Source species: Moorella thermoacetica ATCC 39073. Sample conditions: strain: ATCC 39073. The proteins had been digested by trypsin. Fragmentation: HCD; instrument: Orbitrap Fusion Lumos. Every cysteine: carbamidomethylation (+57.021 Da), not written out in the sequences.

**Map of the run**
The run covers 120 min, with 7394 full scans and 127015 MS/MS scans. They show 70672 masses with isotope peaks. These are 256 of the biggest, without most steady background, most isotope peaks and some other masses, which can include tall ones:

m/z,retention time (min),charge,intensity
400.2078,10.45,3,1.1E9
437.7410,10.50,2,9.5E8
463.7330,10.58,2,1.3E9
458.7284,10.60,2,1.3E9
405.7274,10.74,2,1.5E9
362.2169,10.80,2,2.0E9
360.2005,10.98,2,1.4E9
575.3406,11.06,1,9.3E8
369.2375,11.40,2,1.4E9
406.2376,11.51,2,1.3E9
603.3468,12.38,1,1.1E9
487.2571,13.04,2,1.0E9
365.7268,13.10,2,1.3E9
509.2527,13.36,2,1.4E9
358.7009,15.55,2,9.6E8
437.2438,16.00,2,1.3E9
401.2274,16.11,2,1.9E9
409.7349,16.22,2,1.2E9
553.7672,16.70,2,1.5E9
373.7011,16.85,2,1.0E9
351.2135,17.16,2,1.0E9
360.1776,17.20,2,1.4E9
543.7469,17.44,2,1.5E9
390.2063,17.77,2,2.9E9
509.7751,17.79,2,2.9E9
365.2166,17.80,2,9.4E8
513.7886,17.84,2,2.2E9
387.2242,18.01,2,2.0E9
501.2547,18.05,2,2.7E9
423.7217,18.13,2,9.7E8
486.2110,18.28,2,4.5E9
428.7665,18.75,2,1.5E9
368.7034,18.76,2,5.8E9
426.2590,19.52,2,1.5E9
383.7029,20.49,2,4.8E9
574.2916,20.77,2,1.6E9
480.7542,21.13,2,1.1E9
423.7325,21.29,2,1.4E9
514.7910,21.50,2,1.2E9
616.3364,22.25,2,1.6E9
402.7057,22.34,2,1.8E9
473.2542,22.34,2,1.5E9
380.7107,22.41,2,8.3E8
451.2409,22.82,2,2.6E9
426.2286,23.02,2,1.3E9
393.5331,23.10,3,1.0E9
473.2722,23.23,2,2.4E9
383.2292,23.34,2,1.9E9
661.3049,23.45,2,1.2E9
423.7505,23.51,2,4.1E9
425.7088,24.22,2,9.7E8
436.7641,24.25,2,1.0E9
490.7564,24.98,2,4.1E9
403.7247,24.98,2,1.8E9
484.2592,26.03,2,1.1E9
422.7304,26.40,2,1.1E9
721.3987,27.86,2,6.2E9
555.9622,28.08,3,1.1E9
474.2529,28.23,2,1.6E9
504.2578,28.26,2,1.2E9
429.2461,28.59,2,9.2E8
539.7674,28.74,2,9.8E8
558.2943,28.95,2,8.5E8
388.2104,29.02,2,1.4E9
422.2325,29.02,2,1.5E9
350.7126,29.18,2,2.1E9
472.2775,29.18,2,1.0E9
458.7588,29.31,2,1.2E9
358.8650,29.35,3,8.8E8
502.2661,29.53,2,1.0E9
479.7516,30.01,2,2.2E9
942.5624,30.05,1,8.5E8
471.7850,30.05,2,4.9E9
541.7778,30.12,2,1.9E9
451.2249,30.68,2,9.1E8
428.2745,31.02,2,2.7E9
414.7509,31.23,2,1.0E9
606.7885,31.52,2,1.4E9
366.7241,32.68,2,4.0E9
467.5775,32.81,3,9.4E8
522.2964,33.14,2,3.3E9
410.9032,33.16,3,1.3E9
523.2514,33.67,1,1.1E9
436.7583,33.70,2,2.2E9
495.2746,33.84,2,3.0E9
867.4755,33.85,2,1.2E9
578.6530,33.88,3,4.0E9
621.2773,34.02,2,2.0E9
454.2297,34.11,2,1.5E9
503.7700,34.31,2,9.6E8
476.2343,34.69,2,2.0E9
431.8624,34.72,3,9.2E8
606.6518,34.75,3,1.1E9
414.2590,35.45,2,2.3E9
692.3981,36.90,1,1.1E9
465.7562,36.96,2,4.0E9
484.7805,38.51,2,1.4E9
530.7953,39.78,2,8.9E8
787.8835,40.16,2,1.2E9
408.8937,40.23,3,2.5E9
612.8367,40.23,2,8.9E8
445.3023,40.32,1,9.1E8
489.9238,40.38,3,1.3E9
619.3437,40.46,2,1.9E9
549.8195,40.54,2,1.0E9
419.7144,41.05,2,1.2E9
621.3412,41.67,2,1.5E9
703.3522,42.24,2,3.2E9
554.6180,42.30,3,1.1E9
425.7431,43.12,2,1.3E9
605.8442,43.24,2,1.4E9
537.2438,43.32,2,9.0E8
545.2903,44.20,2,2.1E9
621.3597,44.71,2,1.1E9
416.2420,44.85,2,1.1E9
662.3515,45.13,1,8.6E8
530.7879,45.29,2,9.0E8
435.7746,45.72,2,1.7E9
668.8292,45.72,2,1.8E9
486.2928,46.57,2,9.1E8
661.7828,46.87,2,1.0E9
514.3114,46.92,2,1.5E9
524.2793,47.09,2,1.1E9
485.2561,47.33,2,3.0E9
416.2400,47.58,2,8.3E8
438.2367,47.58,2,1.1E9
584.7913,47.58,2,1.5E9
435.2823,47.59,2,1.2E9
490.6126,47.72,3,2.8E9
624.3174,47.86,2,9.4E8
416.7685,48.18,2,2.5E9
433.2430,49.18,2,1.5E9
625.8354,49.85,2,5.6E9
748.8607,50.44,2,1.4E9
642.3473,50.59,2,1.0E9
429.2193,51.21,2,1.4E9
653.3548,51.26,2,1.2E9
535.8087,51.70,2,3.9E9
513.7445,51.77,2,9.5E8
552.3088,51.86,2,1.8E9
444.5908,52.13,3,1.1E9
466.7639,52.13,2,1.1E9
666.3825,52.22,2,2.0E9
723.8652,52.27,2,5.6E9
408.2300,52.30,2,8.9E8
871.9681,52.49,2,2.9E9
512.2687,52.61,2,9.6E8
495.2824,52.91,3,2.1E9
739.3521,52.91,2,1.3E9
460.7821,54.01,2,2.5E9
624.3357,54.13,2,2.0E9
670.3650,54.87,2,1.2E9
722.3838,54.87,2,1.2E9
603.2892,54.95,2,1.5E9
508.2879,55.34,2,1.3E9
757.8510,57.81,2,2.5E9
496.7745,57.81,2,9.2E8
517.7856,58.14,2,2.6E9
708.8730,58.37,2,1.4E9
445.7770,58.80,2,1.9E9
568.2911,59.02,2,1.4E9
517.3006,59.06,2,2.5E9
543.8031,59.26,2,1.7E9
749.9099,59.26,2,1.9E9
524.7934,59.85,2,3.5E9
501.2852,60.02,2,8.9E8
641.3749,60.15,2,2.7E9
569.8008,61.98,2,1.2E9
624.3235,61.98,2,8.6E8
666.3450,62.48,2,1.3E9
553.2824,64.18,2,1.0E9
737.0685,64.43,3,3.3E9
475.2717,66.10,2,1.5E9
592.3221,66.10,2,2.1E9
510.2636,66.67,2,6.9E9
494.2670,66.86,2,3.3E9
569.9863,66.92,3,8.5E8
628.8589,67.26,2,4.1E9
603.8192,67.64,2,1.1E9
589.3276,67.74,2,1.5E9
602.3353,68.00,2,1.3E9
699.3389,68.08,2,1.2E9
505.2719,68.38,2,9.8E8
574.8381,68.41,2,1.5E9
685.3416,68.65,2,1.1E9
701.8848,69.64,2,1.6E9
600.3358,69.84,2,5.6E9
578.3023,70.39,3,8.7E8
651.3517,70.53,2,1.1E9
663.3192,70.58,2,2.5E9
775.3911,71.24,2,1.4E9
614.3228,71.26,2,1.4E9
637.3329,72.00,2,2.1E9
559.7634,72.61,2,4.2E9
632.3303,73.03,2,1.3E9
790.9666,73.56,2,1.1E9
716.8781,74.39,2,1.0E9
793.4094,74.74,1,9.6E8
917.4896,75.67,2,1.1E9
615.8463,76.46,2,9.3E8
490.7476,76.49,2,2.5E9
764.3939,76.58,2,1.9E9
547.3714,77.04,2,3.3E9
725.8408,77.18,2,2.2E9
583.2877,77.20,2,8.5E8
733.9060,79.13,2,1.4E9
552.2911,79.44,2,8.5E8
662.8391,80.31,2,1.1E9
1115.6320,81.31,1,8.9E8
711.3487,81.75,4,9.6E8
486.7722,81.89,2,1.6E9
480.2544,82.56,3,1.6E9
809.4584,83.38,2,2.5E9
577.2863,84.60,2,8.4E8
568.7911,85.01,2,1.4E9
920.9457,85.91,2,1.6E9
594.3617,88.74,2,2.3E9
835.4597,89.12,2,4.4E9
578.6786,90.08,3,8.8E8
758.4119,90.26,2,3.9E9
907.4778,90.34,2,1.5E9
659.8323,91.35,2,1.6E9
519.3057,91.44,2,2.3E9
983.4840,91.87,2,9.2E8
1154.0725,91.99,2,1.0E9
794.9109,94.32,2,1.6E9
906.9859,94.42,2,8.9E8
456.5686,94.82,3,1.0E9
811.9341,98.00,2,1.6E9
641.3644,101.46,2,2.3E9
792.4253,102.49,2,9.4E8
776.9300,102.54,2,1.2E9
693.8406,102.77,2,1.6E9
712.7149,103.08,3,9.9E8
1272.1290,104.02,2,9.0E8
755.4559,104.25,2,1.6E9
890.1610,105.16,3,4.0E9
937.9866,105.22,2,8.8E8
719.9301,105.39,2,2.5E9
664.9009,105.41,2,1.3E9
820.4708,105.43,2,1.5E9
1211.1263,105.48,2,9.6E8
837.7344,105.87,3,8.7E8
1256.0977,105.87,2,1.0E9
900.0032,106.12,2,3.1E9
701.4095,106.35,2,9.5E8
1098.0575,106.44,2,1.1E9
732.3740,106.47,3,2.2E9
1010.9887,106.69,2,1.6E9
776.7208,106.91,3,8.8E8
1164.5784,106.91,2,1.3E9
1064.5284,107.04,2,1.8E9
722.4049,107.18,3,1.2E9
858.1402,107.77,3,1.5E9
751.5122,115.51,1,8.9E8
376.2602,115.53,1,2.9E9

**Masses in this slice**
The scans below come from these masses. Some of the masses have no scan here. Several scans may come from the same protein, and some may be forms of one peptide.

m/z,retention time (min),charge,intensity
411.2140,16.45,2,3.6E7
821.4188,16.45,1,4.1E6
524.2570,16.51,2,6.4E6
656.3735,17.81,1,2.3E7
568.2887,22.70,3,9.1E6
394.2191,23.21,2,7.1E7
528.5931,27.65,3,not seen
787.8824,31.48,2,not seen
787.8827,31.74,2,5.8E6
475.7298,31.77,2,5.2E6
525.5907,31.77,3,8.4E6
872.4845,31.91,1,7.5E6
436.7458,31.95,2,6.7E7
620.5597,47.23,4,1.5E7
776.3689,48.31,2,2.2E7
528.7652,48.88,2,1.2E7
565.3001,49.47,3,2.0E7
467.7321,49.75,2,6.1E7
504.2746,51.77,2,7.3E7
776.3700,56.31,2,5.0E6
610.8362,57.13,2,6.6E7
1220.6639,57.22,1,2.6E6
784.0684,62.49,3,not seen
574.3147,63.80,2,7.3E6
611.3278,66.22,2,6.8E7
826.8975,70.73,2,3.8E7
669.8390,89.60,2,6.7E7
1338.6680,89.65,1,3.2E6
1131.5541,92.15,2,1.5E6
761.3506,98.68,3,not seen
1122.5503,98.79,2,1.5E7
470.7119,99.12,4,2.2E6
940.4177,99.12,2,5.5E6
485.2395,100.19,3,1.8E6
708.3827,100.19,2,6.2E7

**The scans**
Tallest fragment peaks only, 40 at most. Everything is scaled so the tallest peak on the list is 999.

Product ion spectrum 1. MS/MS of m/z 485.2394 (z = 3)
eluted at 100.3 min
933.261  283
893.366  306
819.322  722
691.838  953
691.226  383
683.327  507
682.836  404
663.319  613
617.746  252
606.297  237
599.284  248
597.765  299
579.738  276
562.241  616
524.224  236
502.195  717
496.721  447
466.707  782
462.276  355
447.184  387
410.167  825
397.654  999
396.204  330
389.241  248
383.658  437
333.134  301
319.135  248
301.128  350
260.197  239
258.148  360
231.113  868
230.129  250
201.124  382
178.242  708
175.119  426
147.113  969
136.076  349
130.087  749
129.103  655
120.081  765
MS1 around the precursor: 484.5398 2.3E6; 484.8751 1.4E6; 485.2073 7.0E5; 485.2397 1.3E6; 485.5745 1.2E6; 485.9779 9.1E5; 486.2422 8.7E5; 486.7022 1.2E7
Fragment ions:
147.113: y1+
260.197: y2+
462.276: y4+
606.297: y11++
663.319: y12++
691.838: y13++
893.366: b9+
129.103: y1-H2O+
130.087: y1-NH3+
682.836: y13-H2O++
683.327: y13-NH3++
Rank 1: AGNAALEEVVMALK and a calcium ion in place of two protons (+37.947 Da), position not fixed by the fragments (fairly high)
Protein: Pyruvate carboxyltransferase (Moth_1938, Q2RH53)

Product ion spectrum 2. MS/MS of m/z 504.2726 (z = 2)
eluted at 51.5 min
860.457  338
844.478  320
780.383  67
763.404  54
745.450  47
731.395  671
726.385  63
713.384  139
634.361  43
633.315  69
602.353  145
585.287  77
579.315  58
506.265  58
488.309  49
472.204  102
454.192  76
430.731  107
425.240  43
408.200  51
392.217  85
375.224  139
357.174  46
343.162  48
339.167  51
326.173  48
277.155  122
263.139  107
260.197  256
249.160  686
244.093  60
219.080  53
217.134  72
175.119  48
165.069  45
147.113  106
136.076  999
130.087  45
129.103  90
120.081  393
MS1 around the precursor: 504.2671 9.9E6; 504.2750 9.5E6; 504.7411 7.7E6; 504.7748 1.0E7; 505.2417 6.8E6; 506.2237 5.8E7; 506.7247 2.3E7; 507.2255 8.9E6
Fragment ions:
147.113: y1+
260.197: y2+
375.224: y3+
488.309: y4+
602.353: y5+
731.395: y6+
844.478: y7+
277.155: b2+
129.103: y1-H2O+
130.087: y1-NH3+
713.384: y6-H2O+
249.160: a2+
244.093: internal EN
339.167: internal LEN-H2O
343.162: internal NID
357.174: internal LEN
472.204: internal ENID
136.076: imm(Y)
Rank 1: YLENIDLK (high)
Protein: Pyruvate carboxyltransferase (Moth_1938, Q2RH53)

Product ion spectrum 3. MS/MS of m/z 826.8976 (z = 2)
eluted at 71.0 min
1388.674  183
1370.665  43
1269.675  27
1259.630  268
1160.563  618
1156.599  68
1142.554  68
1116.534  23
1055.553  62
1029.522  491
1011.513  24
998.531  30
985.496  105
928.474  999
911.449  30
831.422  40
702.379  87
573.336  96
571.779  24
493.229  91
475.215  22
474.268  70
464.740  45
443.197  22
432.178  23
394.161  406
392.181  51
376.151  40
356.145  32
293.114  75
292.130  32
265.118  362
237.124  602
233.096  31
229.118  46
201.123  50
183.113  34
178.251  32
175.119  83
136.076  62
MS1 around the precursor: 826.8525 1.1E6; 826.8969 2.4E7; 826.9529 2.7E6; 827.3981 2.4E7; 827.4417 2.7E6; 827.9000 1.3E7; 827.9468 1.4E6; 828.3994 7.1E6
Fragment ions:
175.119: y1+
474.268: y4+
573.336: y5+
702.379: y6+
831.422: y7+
928.474: y8+
464.740: y8++
1029.522: y9+
1160.563: y10+
1259.630: y11+
1388.674: y12+
265.118: b2+
394.161: b3+
493.229: b4+
911.449: y8-NH3+
1011.513: y9-H2O+
1142.554: y10-H2O+
571.779: y10-H2O++
1370.665: y12-H2O+
376.151: b3-H2O+
475.215: b4-H2O+
237.124: a2+
201.123: internal EV-CO
229.118: internal EV
233.096: internal MT
293.114: internal YE
356.145: internal PEE
392.181: internal YEV
136.076: imm(Y)
Rank 1: TYEVMTPEEVGLER (high)
Protein: Pyruvate carboxyltransferase (Moth_1938, Q2RH53)

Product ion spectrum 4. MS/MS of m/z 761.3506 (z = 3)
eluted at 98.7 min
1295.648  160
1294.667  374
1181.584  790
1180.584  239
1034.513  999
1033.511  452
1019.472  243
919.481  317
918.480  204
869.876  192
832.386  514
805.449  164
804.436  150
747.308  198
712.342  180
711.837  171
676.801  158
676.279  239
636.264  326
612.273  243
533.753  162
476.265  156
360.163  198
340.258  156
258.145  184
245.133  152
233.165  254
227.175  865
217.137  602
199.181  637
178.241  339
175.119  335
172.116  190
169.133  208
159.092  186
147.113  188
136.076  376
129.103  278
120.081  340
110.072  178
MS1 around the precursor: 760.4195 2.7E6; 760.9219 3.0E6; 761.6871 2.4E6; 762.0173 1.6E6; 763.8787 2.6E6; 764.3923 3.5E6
Fragment ions:
147.113: y1+
636.264: y6+
832.386: y8+
869.876: y17++
1019.472: y20++
245.133: b2+
360.163: b3+
129.103: y1-H2O+
258.145: y2-H2O+
217.137: a2+
Rank 1: MLDAIGVDQIEAGVPVMGGDEK with a calcium ion in place of two protons (+37.947 Da) (unlocalised) (low)
Protein: Pyruvate carboxyltransferase (Moth_1938, Q2RH53), if the peptide is right

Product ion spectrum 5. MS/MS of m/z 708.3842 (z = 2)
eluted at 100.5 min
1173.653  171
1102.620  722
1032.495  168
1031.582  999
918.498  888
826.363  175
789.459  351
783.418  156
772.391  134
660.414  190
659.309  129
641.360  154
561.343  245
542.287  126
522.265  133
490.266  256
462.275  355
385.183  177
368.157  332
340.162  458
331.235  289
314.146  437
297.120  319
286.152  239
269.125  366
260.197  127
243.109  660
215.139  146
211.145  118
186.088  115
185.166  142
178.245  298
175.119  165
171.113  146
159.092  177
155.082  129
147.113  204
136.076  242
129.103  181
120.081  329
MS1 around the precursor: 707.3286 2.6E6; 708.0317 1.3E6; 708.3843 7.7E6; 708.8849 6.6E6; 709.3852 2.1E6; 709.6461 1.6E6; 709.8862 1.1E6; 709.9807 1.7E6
Against scan 1, this peptide measures about 37.94 Da lighter. Shared peaks include that scan's y1+, y2+ and y4+.
Fragment ions:
147.113: y1+
260.197: y2+
331.235: y3+
462.275: y4+
561.343: y5+
660.414: y6+
789.459: y7+
918.498: y8+
1031.582: y9+
1102.620: y10+
1173.653: y11+
243.109: b3+
314.146: b4+
385.183: b5+
129.103: y1-H2O+
297.120: b4-NH3+
368.157: b5-NH3+
286.152: a4+
186.088: internal NA
Rank 1: AGNAALEEVVMALK (high)
Protein: Pyruvate carboxyltransferase (Moth_1938, Q2RH53)

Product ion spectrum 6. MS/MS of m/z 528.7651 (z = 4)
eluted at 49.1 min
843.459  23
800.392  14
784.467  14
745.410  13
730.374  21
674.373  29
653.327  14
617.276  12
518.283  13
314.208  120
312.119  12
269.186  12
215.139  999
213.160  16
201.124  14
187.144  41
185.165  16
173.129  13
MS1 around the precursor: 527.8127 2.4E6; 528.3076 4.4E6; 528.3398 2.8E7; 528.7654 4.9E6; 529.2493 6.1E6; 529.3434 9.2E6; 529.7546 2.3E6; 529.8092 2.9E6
Fragment ions:
653.327: y13++
314.208: y3-NH3+
Rank 1: AVVGSNMFAHESGIHADGALK picked at isotope +1 (very low)
Protein: Pyruvate carboxyltransferase (Moth_1938, Q2RH53), if the peptide is right

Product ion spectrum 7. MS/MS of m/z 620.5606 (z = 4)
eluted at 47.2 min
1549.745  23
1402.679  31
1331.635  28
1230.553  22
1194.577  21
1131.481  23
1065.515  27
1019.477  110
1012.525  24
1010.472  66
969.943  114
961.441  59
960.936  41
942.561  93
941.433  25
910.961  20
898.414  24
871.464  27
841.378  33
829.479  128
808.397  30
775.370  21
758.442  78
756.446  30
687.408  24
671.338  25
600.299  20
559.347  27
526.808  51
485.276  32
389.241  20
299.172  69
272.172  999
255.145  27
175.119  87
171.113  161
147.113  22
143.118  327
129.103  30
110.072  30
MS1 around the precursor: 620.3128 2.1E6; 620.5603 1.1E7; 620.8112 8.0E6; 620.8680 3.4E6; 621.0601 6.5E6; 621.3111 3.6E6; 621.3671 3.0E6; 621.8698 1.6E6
Fragment ions:
175.119: y1+
272.172: y2+
871.464: y8+
910.961: y17++
171.113: b2+
1230.553: b12+
255.145: y2-NH3+
143.118: a2+
110.072: imm(H)
Rank 1: AVVGSNMFAHESGIHADGALKDPR (fairly high)
Protein: Pyruvate carboxyltransferase (Moth_1938, Q2RH53)
Looks chimeric with: VAQLAAQAVLEK/2 at m/z 620.87, with y1+ 147.113, b3+ 299.172, y3+ 389.241, y5+ 559.347, y6+ 687.408, y7+ 758.442, y8+ 829.479, y9+ 942.561

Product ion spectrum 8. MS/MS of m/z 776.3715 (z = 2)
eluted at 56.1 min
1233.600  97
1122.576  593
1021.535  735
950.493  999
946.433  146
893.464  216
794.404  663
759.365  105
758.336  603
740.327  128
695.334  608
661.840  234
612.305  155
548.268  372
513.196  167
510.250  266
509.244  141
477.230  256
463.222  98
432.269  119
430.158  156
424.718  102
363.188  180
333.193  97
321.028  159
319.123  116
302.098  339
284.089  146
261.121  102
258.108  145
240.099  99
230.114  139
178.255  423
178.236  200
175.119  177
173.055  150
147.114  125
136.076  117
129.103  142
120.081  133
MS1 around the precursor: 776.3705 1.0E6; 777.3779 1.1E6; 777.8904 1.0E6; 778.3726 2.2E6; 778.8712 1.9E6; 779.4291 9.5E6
Fragment ions:
147.114: y1+
363.188: y3+
477.230: y4+
548.268: y5+
695.334: y6+
794.404: y7+
893.464: y8+
950.493: y9+
1021.535: y10+
1122.576: y11+
173.055: b2+
302.098: b3+
430.158: b4+
758.336: b8+
129.103: y1-H2O+
1233.600: y12-NH3+
284.089: b3-H2O+
513.196: b5-H2O+
740.327: b8-H2O+
230.114: internal QT
240.099: internal EQ-H2O
258.108: internal EQ
120.081: imm(F)
Rank 1: DGEQTAGVVFANSEK (high)
Protein: Pyruvate carboxyltransferase (Moth_1938, Q2RH53)

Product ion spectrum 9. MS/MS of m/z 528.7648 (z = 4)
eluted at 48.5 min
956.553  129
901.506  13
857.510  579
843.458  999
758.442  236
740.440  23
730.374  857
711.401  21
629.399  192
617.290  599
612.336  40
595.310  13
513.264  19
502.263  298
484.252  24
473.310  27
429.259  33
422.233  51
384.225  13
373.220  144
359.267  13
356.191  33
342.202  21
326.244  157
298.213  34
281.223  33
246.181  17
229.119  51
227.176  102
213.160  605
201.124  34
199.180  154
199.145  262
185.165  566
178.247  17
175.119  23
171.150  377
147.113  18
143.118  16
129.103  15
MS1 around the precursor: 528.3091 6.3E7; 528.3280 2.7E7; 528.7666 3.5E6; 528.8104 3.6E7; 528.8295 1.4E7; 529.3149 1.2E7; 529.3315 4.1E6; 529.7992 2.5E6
Fragment ions:
147.113: y1+
356.191: y7++
129.103: y1-H2O+
143.118: a2+
Rank 1: AVVGSNMFAHESGIHADGALK picked at isotope +1 (very low)
Protein: Pyruvate carboxyltransferase (Moth_1938, Q2RH53), if the peptide is right

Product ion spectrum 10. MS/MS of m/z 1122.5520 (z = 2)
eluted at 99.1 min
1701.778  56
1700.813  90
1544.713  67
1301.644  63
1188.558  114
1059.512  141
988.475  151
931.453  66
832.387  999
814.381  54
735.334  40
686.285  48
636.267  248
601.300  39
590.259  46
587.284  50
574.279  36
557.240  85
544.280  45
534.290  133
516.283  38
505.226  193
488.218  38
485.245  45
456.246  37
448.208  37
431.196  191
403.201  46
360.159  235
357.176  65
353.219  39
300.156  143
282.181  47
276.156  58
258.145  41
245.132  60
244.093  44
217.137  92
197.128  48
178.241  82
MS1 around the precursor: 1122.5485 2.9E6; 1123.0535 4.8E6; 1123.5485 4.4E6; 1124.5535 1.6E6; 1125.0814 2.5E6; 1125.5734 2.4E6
Fragment ions:
276.156: y2+
448.208: y4+
505.226: y5+
636.267: y6+
735.334: y7+
832.387: y8+
931.453: y9+
988.475: y10+
1059.512: y11+
1188.558: y12+
1301.644: y13+
1544.713: y15+
1700.813: y17+
245.132: b2+
360.159: b3+
431.196: b4+
544.280: b5+
601.300: b6+
258.145: y2-H2O+
814.381: y8-H2O+
217.137: a2+
403.201: a4+
516.283: a5+
197.128: internal VP
244.093: internal DQ
300.156: internal LDA
353.219: internal GVPV
357.176: internal DQI
456.246: internal VDQI
557.240: internal PVMGGD
Rank 1: MLDAIGVDQIEAGVPVMGGDEK (high)
Protein: Pyruvate carboxyltransferase (Moth_1938, Q2RH53)

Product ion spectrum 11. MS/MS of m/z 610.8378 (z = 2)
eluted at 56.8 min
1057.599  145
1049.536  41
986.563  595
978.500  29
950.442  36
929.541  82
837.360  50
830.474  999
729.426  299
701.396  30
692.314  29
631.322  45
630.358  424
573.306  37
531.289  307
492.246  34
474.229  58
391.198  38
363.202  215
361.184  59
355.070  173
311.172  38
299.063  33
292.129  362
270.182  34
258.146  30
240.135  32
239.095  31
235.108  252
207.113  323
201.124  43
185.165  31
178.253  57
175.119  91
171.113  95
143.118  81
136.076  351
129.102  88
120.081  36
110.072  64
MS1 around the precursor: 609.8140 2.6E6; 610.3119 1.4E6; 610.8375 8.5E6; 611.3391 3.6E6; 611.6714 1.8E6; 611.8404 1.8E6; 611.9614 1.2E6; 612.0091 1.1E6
Fragment ions:
175.119: y1+
361.184: y3+
531.289: y5+
630.358: y6+
729.426: y7+
830.474: y8+
929.541: y9+
986.563: y10+
1057.599: y11+
235.108: b2+
292.129: b3+
391.198: b4+
492.246: b5+
573.306: b6-H2O+
207.113: a2+
363.202: a4+
143.118: internal GL-CO
171.113: internal GL
201.124: internal VT
240.135: internal GVT-H2O
258.146: internal GVT
270.182: internal VGL
136.076: imm(Y)
Rank 1: YAGVTVVGLGER (high)
Protein: Pyruvate carboxyltransferase (Moth_1938, Q2RH53)

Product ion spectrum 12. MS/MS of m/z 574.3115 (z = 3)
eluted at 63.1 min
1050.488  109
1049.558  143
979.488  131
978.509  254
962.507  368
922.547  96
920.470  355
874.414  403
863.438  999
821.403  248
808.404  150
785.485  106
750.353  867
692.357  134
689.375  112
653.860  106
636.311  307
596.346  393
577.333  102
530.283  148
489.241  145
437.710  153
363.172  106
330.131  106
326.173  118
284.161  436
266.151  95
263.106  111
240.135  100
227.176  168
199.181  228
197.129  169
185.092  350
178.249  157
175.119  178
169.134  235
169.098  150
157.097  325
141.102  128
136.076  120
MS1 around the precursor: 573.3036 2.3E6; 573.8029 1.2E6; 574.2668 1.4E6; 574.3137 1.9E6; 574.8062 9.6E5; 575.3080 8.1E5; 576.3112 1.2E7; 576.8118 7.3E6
Fragment ions:
175.119: y1+
785.485: y7+
922.547: y8+
596.346: y11++
653.860: y12++
689.375: y13++
326.173: b3-H2O+
Rank 1: ETLADPTAHAEIIALR (fairly high)
Protein: tRNA-specific adenosine deaminase (tadA, Q2RMH4)

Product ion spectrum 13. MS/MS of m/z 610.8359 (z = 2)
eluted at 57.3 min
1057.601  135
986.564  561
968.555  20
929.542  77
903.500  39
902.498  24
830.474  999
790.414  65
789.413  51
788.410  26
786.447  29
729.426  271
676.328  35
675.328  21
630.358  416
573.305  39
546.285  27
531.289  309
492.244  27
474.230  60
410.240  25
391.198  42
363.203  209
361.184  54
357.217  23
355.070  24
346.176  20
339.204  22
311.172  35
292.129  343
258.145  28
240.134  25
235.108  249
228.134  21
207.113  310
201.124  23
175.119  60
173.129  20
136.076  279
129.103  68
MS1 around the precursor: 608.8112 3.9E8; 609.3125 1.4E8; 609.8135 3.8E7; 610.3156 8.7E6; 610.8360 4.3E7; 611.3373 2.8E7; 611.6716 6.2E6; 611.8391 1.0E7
Same precursor as scan 11. The peaks in common include scan 11's y3+, y5+, y6+, y7+, y8+, y9+, y10+ and y11+.
Fragment ions:
175.119: y1+
361.184: y3+
531.289: y5+
630.358: y6+
729.426: y7+
830.474: y8+
929.542: y9+
986.564: y10+
1057.601: y11+
235.108: b2+
292.129: b3+
391.198: b4+
492.244: b5+
968.555: y10-H2O+
573.305: b6-H2O+
207.113: a2+
363.203: a4+
173.129: internal VT-CO
201.124: internal VT
228.134: internal AGV
240.134: internal GVT-H2O
258.145: internal GVT
136.076: imm(Y)
Rank 1: YAGVTVVGLGER (high)
Protein: Pyruvate carboxyltransferase (Moth_1938, Q2RH53)

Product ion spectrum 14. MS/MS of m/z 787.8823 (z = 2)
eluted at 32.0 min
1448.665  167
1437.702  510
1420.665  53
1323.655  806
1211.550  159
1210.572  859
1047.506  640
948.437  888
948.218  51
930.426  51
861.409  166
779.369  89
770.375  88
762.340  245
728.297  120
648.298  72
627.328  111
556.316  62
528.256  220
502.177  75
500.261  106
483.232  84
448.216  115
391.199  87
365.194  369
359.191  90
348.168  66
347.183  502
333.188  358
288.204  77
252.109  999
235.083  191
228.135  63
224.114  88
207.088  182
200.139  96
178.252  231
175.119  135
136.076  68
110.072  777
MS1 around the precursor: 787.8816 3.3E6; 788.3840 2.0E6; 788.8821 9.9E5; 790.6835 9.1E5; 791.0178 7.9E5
Fragment ions:
175.119: y1+
333.188: y3+
448.216: y4+
648.298: y6+
762.340: y7+
861.409: y8+
948.437: y9+
1047.506: y10+
1210.572: y11+
1323.655: y12+
1437.702: y13+
252.109: b2+
365.194: b3+
528.256: b4+
627.328: b5+
930.426: y9-H2O+
1420.665: y13-NH3+
235.083: b2-NH3+
347.183: b3-H2O+
348.168: b3-NH3+
224.114: a2+
500.261: a4+
779.369: parent-NH3++
200.139: internal NL-CO
228.135: internal NL
391.199: internal NLY
110.072: imm(H)
136.076: imm(Y)
Rank 1: HNLYVSVNAEDASR (high)
Protein: Pyruvate carboxyltransferase (Moth_1938, Q2RH53)

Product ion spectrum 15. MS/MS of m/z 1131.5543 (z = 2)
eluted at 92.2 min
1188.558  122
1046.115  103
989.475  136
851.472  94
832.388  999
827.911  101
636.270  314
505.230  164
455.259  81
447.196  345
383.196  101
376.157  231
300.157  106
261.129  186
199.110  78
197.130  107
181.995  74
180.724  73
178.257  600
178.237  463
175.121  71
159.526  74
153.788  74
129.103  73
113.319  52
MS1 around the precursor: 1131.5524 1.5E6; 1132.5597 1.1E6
Fragment ions:
505.230: y5+
636.270: y6+
832.388: y8+
1188.558: y12+
261.129: b2+
376.157: b3+
447.196: b4+
129.103: y1-H2O+
197.130: b2-CH4SO+
383.196: b4-CH4SO+
300.157: internal LDA
Rank 1: M[+15.9949]LDAIGVDQIEAGVPVMGGDEK picked at isotope +2 (fairly high)
Protein: Pyruvate carboxyltransferase (Moth_1938, Q2RH53)

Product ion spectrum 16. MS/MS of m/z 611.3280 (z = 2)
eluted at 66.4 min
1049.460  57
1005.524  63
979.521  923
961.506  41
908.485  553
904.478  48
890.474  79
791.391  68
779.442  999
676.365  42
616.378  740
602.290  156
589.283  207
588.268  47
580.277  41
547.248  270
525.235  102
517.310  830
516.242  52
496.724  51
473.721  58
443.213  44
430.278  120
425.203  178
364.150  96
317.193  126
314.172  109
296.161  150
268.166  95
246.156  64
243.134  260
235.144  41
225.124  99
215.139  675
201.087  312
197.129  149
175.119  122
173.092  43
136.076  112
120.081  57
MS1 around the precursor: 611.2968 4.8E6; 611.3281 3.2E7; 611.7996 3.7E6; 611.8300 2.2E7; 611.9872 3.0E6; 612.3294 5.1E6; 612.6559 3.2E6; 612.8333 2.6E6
Fragment ions:
175.119: y1+
246.156: y2+
317.193: y3+
430.278: y4+
517.310: y5+
616.378: y6+
779.442: y7+
908.485: y8+
979.521: y9+
243.134: b2+
314.172: b3+
443.213: b4+
890.474: y8-H2O+
961.506: y9-H2O+
225.124: b2-H2O+
296.161: b3-H2O+
425.203: b4-H2O+
588.268: b5-H2O+
215.139: a2+
173.092: internal AE-CO
201.087: internal AE
364.150: internal AEY
136.076: imm(Y)
Rank 1: ELAEYVSLAAR (high)
Protein: Pyruvate carboxyltransferase (Moth_1938, Q2RH53)

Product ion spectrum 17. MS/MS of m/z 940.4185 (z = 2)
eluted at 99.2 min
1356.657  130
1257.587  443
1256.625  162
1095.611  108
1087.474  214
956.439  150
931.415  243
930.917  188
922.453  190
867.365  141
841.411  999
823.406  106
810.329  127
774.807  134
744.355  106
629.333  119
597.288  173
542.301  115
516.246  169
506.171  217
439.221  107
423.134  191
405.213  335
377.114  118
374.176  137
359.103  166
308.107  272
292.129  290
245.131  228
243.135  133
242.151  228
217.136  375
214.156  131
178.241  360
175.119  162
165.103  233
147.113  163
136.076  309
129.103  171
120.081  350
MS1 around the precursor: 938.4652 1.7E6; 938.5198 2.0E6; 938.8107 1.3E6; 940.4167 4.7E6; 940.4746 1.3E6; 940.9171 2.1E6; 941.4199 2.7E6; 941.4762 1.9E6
Fragment ions:
147.113: y1+
439.221: y3+
597.288: y5+
744.355: y6+
841.411: y7+
956.439: y8+
1087.474: y9+
1257.587: y11+
1356.657: y12+
308.107: b2+
423.134: b3+
129.103: y1-H2O+
823.406: y7-H2O+
506.171: b4-H2O+
931.415: parent-H2O++
217.136: internal IM-CO
245.131: internal IM
359.103: internal CDT-H2O
377.114: internal CDT
120.081: imm(F)
136.076: imm(Y)
Rank 1: FCDTVGIMDPFGTYEK (high)
Protein: Pyruvate carboxyltransferase (Moth_1938, Q2RH53)

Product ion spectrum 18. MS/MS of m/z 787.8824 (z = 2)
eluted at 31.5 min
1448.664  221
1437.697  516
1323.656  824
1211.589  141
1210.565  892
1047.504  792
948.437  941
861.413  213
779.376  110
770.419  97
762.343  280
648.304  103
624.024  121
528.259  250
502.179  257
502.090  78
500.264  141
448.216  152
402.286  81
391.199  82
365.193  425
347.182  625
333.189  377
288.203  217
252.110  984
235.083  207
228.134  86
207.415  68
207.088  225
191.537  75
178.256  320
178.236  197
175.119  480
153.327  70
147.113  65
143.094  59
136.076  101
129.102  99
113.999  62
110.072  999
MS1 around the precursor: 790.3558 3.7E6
The same precursor as scan 14 and at about the same time. The peaks in common include scan 14's y6+, y7+, y8+, y9+, y10+, y11+, y12+ and y13+.
Fragment ions:
175.119: y1+
333.189: y3+
448.216: y4+
648.304: y6+
762.343: y7+
861.413: y8+
948.437: y9+
1047.504: y10+
1210.565: y11+
1323.656: y12+
1437.697: y13+
252.110: b2+
365.193: b3+
528.259: b4+
235.083: b2-NH3+
347.182: b3-H2O+
500.264: a4+
779.376: parent-NH3++
228.134: internal NL
391.199: internal NLY
110.072: imm(H)
136.076: imm(Y)
Rank 1: HNLYVSVNAEDASR (high)
Protein: Pyruvate carboxyltransferase (Moth_1938, Q2RH53)

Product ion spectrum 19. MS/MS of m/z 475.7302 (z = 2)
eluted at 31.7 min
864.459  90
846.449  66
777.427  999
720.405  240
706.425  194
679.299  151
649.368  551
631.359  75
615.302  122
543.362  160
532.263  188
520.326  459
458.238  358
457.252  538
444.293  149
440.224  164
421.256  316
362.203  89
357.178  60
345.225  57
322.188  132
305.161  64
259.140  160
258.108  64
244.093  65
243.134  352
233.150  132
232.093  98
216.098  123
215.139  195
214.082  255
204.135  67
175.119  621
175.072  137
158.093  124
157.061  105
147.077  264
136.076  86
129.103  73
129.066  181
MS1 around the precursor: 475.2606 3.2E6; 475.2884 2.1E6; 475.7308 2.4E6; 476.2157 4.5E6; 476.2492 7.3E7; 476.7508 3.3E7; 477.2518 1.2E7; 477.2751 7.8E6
Fragment ions:
175.119: y1+
532.263: y4+
679.299: y5+
158.093: y1-NH3+
615.302: y5-CH4SO+
Rank 1: ASIM[+15.9949]GWNR (fairly high)
Protein: Pyruvate carboxyltransferase (Moth_1938, Q2RH53)
Looks chimeric with: SSGAEVVFR/2 at m/z 476.25, with b2+ 175.072, b3+ 232.093, y2+ 322.188, y3+ 421.256, y4+ 520.326, y5+ 649.368, y6+ 720.405, y7+ 777.427, y8+ 864.459

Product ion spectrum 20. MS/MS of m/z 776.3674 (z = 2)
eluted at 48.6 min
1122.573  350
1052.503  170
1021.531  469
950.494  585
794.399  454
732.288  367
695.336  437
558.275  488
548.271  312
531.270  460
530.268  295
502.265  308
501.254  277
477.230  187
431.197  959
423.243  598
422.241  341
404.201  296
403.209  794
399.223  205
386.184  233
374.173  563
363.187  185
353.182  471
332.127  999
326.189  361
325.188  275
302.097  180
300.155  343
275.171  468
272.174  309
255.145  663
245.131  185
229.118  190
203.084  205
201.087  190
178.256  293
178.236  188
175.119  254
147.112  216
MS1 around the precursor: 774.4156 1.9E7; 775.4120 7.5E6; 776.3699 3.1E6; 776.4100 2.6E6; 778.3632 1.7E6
The same precursor as scan 8, but 7 min earlier. Recurring here: that scan's y3+, y4+, y5+, y6+, y7+, y9+, y10+ and y11+.
Fragment ions:
147.112: y1+
363.187: y3+
477.230: y4+
548.271: y5+
695.336: y6+
794.399: y7+
950.494: y9+
1021.531: y10+
1122.573: y11+
302.097: b3+
502.265: y10-H2O++
Rank 1: DGEQTAGVVFANSEK (high)
Protein: Pyruvate carboxyltransferase (Moth_1938, Q2RH53)

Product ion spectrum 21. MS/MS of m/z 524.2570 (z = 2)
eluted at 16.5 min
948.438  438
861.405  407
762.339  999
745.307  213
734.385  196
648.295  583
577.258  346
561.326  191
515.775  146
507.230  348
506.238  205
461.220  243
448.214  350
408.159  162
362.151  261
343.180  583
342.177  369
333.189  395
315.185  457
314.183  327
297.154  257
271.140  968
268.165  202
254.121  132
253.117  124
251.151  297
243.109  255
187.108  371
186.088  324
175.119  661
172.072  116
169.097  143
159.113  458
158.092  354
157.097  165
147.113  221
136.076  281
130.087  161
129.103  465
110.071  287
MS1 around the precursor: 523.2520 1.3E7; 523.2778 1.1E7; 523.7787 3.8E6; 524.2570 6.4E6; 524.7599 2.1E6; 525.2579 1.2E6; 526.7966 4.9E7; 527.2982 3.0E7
Against scan 14, this peptide measures about 527.25 Da lighter. The peaks in common include that scan's y1+, y3+, y4+, y6+, y7+, y8+ and y9+.
Fragment ions:
175.119: y1+
333.189: y3+
448.214: y4+
577.258: y5+
648.295: y6+
762.339: y7+
861.405: y8+
948.438: y9+
187.108: b2+
158.092: y1-NH3+
745.307: y7-NH3+
169.097: b2-H2O+
268.165: b3-H2O+
159.113: a2+
186.088: internal NA
Rank 1: VSVNAEDASR (high)
Protein: Pyruvate carboxyltransferase (Moth_1938, Q2RH53)

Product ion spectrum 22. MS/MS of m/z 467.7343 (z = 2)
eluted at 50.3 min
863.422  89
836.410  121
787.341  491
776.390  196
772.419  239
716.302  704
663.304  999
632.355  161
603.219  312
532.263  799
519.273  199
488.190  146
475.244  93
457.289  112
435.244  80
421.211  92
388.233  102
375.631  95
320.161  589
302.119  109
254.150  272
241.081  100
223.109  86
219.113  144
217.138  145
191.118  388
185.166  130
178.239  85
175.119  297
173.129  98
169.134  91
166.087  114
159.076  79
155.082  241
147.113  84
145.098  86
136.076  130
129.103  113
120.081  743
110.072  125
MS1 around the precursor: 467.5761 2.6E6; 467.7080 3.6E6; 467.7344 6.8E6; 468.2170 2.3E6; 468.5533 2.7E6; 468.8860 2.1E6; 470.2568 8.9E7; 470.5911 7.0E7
Against scan 19, this peptide measures about 15.99 Da lighter. Recurring here: scan 19's y1+ and y4+. Shifted by that mass: that scan's y5+ to 663.304.
Fragment ions:
175.119: y1+
475.244: y3+
532.263: y4+
663.304: y5+
776.390: y6+
863.422: y7+
159.076: b2+
254.150: b3-H2O+
Rank 1: ASIMGWNR (high)
Protein: Pyruvate carboxyltransferase (Moth_1938, Q2RH53)

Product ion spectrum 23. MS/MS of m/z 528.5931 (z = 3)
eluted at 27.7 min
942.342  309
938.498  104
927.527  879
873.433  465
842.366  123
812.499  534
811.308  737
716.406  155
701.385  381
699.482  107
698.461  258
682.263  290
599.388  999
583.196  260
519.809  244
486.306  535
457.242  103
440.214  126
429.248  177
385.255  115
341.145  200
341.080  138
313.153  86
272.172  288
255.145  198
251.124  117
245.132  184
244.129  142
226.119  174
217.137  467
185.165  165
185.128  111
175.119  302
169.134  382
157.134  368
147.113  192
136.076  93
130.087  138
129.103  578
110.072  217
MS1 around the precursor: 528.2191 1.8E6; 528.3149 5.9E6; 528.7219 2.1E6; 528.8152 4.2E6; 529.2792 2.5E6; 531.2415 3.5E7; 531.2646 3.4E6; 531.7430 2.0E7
Fragment ions:
147.113: y1+
129.103: y1-H2O+
130.087: y1-NH3+
251.124: a2+
110.072: imm(H)
Rank 1: MFAHESGIHADGALK (low)
Protein: Pyruvate carboxyltransferase (Moth_1938, Q2RH53), if the peptide is right

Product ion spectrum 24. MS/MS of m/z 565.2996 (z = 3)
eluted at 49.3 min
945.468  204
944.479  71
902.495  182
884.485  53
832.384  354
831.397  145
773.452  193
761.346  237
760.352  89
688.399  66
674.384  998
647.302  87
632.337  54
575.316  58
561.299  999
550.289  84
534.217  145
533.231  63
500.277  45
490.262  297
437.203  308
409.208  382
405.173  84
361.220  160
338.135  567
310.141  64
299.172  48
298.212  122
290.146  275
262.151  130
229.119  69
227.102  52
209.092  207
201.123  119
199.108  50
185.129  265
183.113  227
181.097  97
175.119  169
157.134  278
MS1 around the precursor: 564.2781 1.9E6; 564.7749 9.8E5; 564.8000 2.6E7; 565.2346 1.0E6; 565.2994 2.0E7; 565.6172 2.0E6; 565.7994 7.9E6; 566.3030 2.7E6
Fragment ions: nothing assigned
Rank 1: unidentified

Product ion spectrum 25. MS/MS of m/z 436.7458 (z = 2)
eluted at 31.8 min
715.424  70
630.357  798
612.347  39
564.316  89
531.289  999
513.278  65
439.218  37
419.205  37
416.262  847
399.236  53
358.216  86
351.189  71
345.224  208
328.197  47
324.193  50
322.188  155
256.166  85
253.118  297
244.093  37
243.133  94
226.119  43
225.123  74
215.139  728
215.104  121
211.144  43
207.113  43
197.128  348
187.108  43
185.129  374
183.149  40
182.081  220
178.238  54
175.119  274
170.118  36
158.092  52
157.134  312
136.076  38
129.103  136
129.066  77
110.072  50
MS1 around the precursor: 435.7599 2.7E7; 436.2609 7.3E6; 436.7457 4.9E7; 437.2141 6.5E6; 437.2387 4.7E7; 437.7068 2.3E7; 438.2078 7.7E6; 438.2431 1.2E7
Fragment ions:
175.119: y1+
345.224: y3+
416.262: y4+
531.289: y5+
630.357: y6+
243.133: b2+
158.092: y1-NH3+
328.197: y3-NH3+
399.236: y4-NH3+
513.278: y5-H2O+
612.347: y6-H2O+
225.123: b2-H2O+
324.193: b3-H2O+
439.218: b4-H2O+
215.139: a2+
129.066: internal AG
187.108: internal VD-CO
215.104: internal VD
244.093: internal DAG
Rank 1: EIVDAGLR (high)
Protein: Pyruvate carboxyltransferase (Moth_1938, Q2RH53)

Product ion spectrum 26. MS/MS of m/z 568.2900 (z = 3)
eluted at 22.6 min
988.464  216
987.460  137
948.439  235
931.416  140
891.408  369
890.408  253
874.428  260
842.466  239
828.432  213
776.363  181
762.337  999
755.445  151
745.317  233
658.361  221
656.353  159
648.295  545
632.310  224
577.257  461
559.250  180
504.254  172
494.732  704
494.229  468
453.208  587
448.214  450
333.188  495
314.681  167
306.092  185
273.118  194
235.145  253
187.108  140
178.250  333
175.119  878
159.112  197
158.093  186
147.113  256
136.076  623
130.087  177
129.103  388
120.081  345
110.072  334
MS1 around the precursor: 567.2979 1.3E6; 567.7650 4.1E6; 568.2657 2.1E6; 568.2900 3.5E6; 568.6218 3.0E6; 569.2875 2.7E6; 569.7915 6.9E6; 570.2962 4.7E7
Against scan 18, this peptide measures about 128.10 Da heavier. Recurring here: that scan's y1+, y3+, y4+, y6+, y7+ and y9+. Shifted by that mass: scan 18's b4+ to 656.353 (b5+ here).
Fragment ions:
175.119: y1+
333.188: y3+
448.214: y4+
577.257: y5+
648.295: y6+
762.337: y7+
948.439: y9+
656.353: b5+
158.093: y1-NH3+
559.250: y5-H2O+
745.317: y7-NH3+
931.416: y9-NH3+
159.112: internal VS-CO
187.108: internal VS
110.072: imm(H)
136.076: imm(Y)
Rank 1: KHNLYVSVNAEDASR (high)
Protein: Pyruvate carboxyltransferase (Moth_1938, Q2RH53)

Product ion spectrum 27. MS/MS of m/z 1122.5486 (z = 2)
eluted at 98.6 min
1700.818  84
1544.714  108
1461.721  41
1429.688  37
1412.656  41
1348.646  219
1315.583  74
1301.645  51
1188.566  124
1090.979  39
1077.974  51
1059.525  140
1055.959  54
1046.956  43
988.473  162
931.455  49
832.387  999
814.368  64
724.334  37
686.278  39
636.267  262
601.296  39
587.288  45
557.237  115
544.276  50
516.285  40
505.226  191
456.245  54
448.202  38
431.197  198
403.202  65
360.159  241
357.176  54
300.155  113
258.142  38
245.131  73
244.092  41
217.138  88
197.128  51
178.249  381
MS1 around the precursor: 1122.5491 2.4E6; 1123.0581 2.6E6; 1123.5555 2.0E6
The same precursor as scan 10. Recurring here: scan 10's y8+, y9+, y10+, y11+, y12+, y13+, y15+ and y17+.
Fragment ions:
448.202: y4+
505.226: y5+
636.267: y6+
832.387: y8+
931.455: y9+
988.473: y10+
1059.525: y11+
1188.566: y12+
1301.645: y13+
1429.688: y14+
1544.714: y15+
1700.818: y17+
245.131: b2+
360.159: b3+
431.197: b4+
544.276: b5+
601.296: b6+
258.142: y2-H2O+
814.368: y8-H2O+
1412.656: y14-NH3+
217.138: a2+
403.202: a4+
516.285: a5+
197.128: internal VP
244.092: internal DQ
300.155: internal LDA
357.176: internal DQI
456.245: internal VDQI
557.237: internal PVMGGD
Rank 1: MLDAIGVDQIEAGVPVMGGDEK (high)
Protein: Pyruvate carboxyltransferase (Moth_1938, Q2RH53)

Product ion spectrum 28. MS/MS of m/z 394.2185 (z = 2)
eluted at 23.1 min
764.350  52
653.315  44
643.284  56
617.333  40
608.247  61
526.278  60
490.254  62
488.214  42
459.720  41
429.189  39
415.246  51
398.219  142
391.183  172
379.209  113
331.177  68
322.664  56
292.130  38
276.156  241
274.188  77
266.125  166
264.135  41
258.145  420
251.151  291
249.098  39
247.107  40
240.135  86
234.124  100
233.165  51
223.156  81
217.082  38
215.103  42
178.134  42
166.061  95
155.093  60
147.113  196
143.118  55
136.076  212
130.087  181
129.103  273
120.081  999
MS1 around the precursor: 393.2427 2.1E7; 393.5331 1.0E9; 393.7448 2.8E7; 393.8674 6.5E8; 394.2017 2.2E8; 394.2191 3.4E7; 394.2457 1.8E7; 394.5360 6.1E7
Fragment ions:
274.188: y2+
617.333: y5+
143.118: a2+
Rank 1: AVIDDVR (fairly high)
Protein: Pyruvate carboxyltransferase (Moth_1938, Q2RH53)
Looks chimeric with: FLHQYVDEK/3 at m/z 393.53, with y1+ 147.113, y2+ 276.156, y3+ 391.183, b3+ 398.219, y4+ 490.254, b4+ 526.278, y5+ 653.315

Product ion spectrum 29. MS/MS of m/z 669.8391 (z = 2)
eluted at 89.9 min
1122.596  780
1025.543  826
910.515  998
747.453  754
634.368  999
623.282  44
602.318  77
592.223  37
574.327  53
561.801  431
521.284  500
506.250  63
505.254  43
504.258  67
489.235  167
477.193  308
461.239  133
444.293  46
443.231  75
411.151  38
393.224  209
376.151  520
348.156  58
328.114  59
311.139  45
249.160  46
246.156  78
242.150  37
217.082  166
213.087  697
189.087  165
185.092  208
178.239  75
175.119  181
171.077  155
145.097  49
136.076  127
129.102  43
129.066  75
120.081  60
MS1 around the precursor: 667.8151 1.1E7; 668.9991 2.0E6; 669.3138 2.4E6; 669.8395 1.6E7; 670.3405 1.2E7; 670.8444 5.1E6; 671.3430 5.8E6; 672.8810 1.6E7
Fragment ions:
175.119: y1+
246.156: y2+
393.224: y3+
521.284: y4+
634.368: y5+
747.453: y6+
910.515: y7+
1025.543: y8+
1122.596: y9+
561.801: y9++
217.082: b2+
592.223: b5+
504.258: y4-NH3+
411.151: b4-H2O+
189.087: a2+
185.092: internal DP-CO
213.087: internal DP
242.150: internal LQ
328.114: internal DPD
376.151: internal PDY
489.235: internal PDYL
602.318: internal PDYLL
120.081: imm(F)
136.076: imm(Y)
Rank 1: TDPDYLLQFAR (high)
Protein: Pyruvate carboxyltransferase (Moth_1938, Q2RH53)

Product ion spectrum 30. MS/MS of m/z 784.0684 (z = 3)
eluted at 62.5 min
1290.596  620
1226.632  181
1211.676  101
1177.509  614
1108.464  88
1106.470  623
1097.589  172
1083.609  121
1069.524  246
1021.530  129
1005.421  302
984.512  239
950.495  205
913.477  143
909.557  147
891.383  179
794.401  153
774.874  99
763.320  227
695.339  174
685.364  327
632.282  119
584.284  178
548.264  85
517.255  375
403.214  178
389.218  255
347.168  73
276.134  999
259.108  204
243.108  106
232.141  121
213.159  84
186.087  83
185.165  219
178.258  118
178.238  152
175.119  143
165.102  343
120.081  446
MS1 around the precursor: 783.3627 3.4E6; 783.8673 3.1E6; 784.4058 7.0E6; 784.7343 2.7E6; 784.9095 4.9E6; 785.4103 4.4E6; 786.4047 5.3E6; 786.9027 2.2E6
Against scan 8, the neutral mass is about 798.45 Da heavier. The peaks in common include scan 8's y5+, y6+, y7+, y9+ and y10+.
Fragment ions:
548.264: y5+
695.339: y6+
794.401: y7+
950.495: y9+
1021.530: y10+
1069.524: y20++
213.159: b2+
185.165: a2+
120.081: imm(F)
Rank 1: IVDTTLRDGEQTAGVVFANSEK (fairly high)
Protein: Pyruvate carboxyltransferase (Moth_1938, Q2RH53)
Looks chimeric with: FQLATNQMDNPMR/2 at m/z 783.36, with y1+ 175.119, b2+ 276.134, b3+ 389.218, y3+ 403.214, y4+ 517.255, y5+ 632.282, y6+ 763.320, y7+ 891.383, y8+ 1005.421, y9+ 1106.470, y10+ 1177.509, y11+ 1290.596

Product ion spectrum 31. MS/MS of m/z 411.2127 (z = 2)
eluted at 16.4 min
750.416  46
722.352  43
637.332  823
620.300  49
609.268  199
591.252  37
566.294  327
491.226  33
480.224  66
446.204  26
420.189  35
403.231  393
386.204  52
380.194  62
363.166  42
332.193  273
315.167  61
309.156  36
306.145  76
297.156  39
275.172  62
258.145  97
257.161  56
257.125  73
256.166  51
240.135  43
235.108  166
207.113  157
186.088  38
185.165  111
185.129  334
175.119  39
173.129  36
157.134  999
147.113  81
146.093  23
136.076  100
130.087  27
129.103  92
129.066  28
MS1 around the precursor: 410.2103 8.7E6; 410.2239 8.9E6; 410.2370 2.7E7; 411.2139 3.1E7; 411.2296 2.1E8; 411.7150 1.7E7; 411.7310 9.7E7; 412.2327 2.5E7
Fragment ions:
175.119: y1+
480.224: y4+
609.268: y5+
722.352: y6+
591.252: y5-H2O+
185.165: a2+
Rank 1: VIESMSR (fairly high)
Protein: Pyruvate carboxyltransferase (Moth_1938, Q2RH53)
Looks chimeric with: ALAYAGQK/2 at m/z 411.23, with y1+ 147.113, b2+ 185.129, b3+ 256.166, y2+ 275.172, y3+ 332.193, y4+ 403.231, y5+ 566.294, y6+ 637.332, y7+ 750.416

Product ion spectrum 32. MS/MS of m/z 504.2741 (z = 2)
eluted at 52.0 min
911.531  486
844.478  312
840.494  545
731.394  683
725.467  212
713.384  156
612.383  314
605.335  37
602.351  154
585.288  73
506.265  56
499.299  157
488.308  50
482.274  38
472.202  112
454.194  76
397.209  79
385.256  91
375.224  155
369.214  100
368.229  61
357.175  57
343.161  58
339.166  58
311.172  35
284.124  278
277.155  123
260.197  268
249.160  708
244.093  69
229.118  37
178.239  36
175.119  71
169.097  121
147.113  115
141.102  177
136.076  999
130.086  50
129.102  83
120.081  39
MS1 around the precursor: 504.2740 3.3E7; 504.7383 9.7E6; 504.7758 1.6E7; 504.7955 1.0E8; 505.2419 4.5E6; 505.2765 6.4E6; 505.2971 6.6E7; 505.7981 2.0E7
The same precursor as scan 2 and at about the same time. The peaks in common include that scan's b2+, y1+, y2+, y3+, y4+, y5+, y6+ and y7+.
Fragment ions:
147.113: y1+
260.197: y2+
375.224: y3+
488.308: y4+
602.351: y5+
731.394: y6+
844.478: y7+
277.155: b2+
129.102: y1-H2O+
130.086: y1-NH3+
713.384: y6-H2O+
249.160: a2+
229.118: internal ID
244.093: internal EN
339.166: internal LEN-H2O
343.161: internal NID
357.175: internal LEN
472.202: internal ENID
136.076: imm(Y)
Rank 1: YLENIDLK (high)
Protein: Pyruvate carboxyltransferase (Moth_1938, Q2RH53)

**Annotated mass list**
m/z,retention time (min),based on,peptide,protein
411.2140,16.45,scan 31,VIESMSR,Pyruvate carboxyltransferase (Q2RH53)
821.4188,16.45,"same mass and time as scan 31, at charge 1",VIESMSR,Pyruvate carboxyltransferase (Q2RH53)
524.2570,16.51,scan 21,VSVNAEDASR,Pyruvate carboxyltransferase (Q2RH53)
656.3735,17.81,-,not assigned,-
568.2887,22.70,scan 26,KHNLYVSVNAEDASR,Pyruvate carboxyltransferase (Q2RH53)
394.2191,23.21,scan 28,AVIDDVR,Pyruvate carboxyltransferase (Q2RH53)
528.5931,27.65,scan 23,MFAHESGIHADGALK (uncertain),"Pyruvate carboxyltransferase (Q2RH53), if the peptide is right"
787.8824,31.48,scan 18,HNLYVSVNAEDASR,Pyruvate carboxyltransferase (Q2RH53)
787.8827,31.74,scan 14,HNLYVSVNAEDASR,Pyruvate carboxyltransferase (Q2RH53)
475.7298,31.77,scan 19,ASIM[+15.9949]GWNR,Pyruvate carboxyltransferase (Q2RH53)
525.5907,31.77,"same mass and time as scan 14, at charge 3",HNLYVSVNAEDASR,Pyruvate carboxyltransferase (Q2RH53)
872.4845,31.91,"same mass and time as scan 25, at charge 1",EIVDAGLR,Pyruvate carboxyltransferase (Q2RH53)
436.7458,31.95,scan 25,EIVDAGLR,Pyruvate carboxyltransferase (Q2RH53)
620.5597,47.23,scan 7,AVVGSNMFAHESGIHADGALKDPR,Pyruvate carboxyltransferase (Q2RH53)
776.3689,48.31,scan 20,DGEQTAGVVFANSEK,Pyruvate carboxyltransferase (Q2RH53)
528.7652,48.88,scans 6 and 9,AVVGSNMFAHESGIHADGALK picked at isotope +1 (only a guess),"Pyruvate carboxyltransferase (Q2RH53), if the peptide is right"
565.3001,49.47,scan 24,not assigned,-
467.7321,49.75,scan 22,ASIMGWNR,Pyruvate carboxyltransferase (Q2RH53)
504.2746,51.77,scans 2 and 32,YLENIDLK,Pyruvate carboxyltransferase (Q2RH53)
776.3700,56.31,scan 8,DGEQTAGVVFANSEK,Pyruvate carboxyltransferase (Q2RH53)
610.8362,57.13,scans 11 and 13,YAGVTVVGLGER,Pyruvate carboxyltransferase (Q2RH53)
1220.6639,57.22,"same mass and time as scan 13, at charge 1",YAGVTVVGLGER,Pyruvate carboxyltransferase (Q2RH53)
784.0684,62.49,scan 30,IVDTTLRDGEQTAGVVFANSEK,Pyruvate carboxyltransferase (Q2RH53)
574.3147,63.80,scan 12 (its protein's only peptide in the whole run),ETLADPTAHAEIIALR,tadA (rests on one peptide)
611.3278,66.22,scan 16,ELAEYVSLAAR,Pyruvate carboxyltransferase (Q2RH53)
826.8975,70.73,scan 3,TYEVMTPEEVGLER,Pyruvate carboxyltransferase (Q2RH53)
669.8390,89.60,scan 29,TDPDYLLQFAR,Pyruvate carboxyltransferase (Q2RH53)
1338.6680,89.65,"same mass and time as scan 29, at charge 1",TDPDYLLQFAR,Pyruvate carboxyltransferase (Q2RH53)
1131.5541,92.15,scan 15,M[+15.9949]LDAIGVDQIEAGVPVMGGDEK picked at isotope +2,Pyruvate carboxyltransferase (Q2RH53)
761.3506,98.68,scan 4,"MLDAIGVDQIEAGVPVMGGDEK plus a calcium ion in place of two protons (+37.947 Da), site not determined (only a guess)","Pyruvate carboxyltransferase (Q2RH53), if the peptide is right"
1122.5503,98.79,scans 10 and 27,MLDAIGVDQIEAGVPVMGGDEK,Pyruvate carboxyltransferase (Q2RH53)
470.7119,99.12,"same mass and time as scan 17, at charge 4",FCDTVGIMDPFGTYEK,Pyruvate carboxyltransferase (Q2RH53)
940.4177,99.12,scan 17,FCDTVGIMDPFGTYEK,Pyruvate carboxyltransferase (Q2RH53)
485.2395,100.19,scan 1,"AGNAALEEVVMALK and a calcium ion in place of two protons (+37.947 Da), position not fixed by the fragments",Pyruvate carboxyltransferase (Q2RH53)
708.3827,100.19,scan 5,AGNAALEEVVMALK,Pyruvate carboxyltransferase (Q2RH53)

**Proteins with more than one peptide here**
- Scans 1, 2, 3, 5, 7, 8, 10, 11, 13, 14, 15, 16, 17, 18, 19, 20, 21, 22, 25, 26, 27, 28, 29, 30, 31 and 32: 18 peptides of Pyruvate carboxyltransferase (Moth_1938, Q2RH53). These scans cover residues 7-28, 34-55, 60-82, 114-120, 127-152, 164-179, 216-249, 257-267 and 275-312 of its 383 residues. Scans 4, 6, 9 and 23 may belong here too.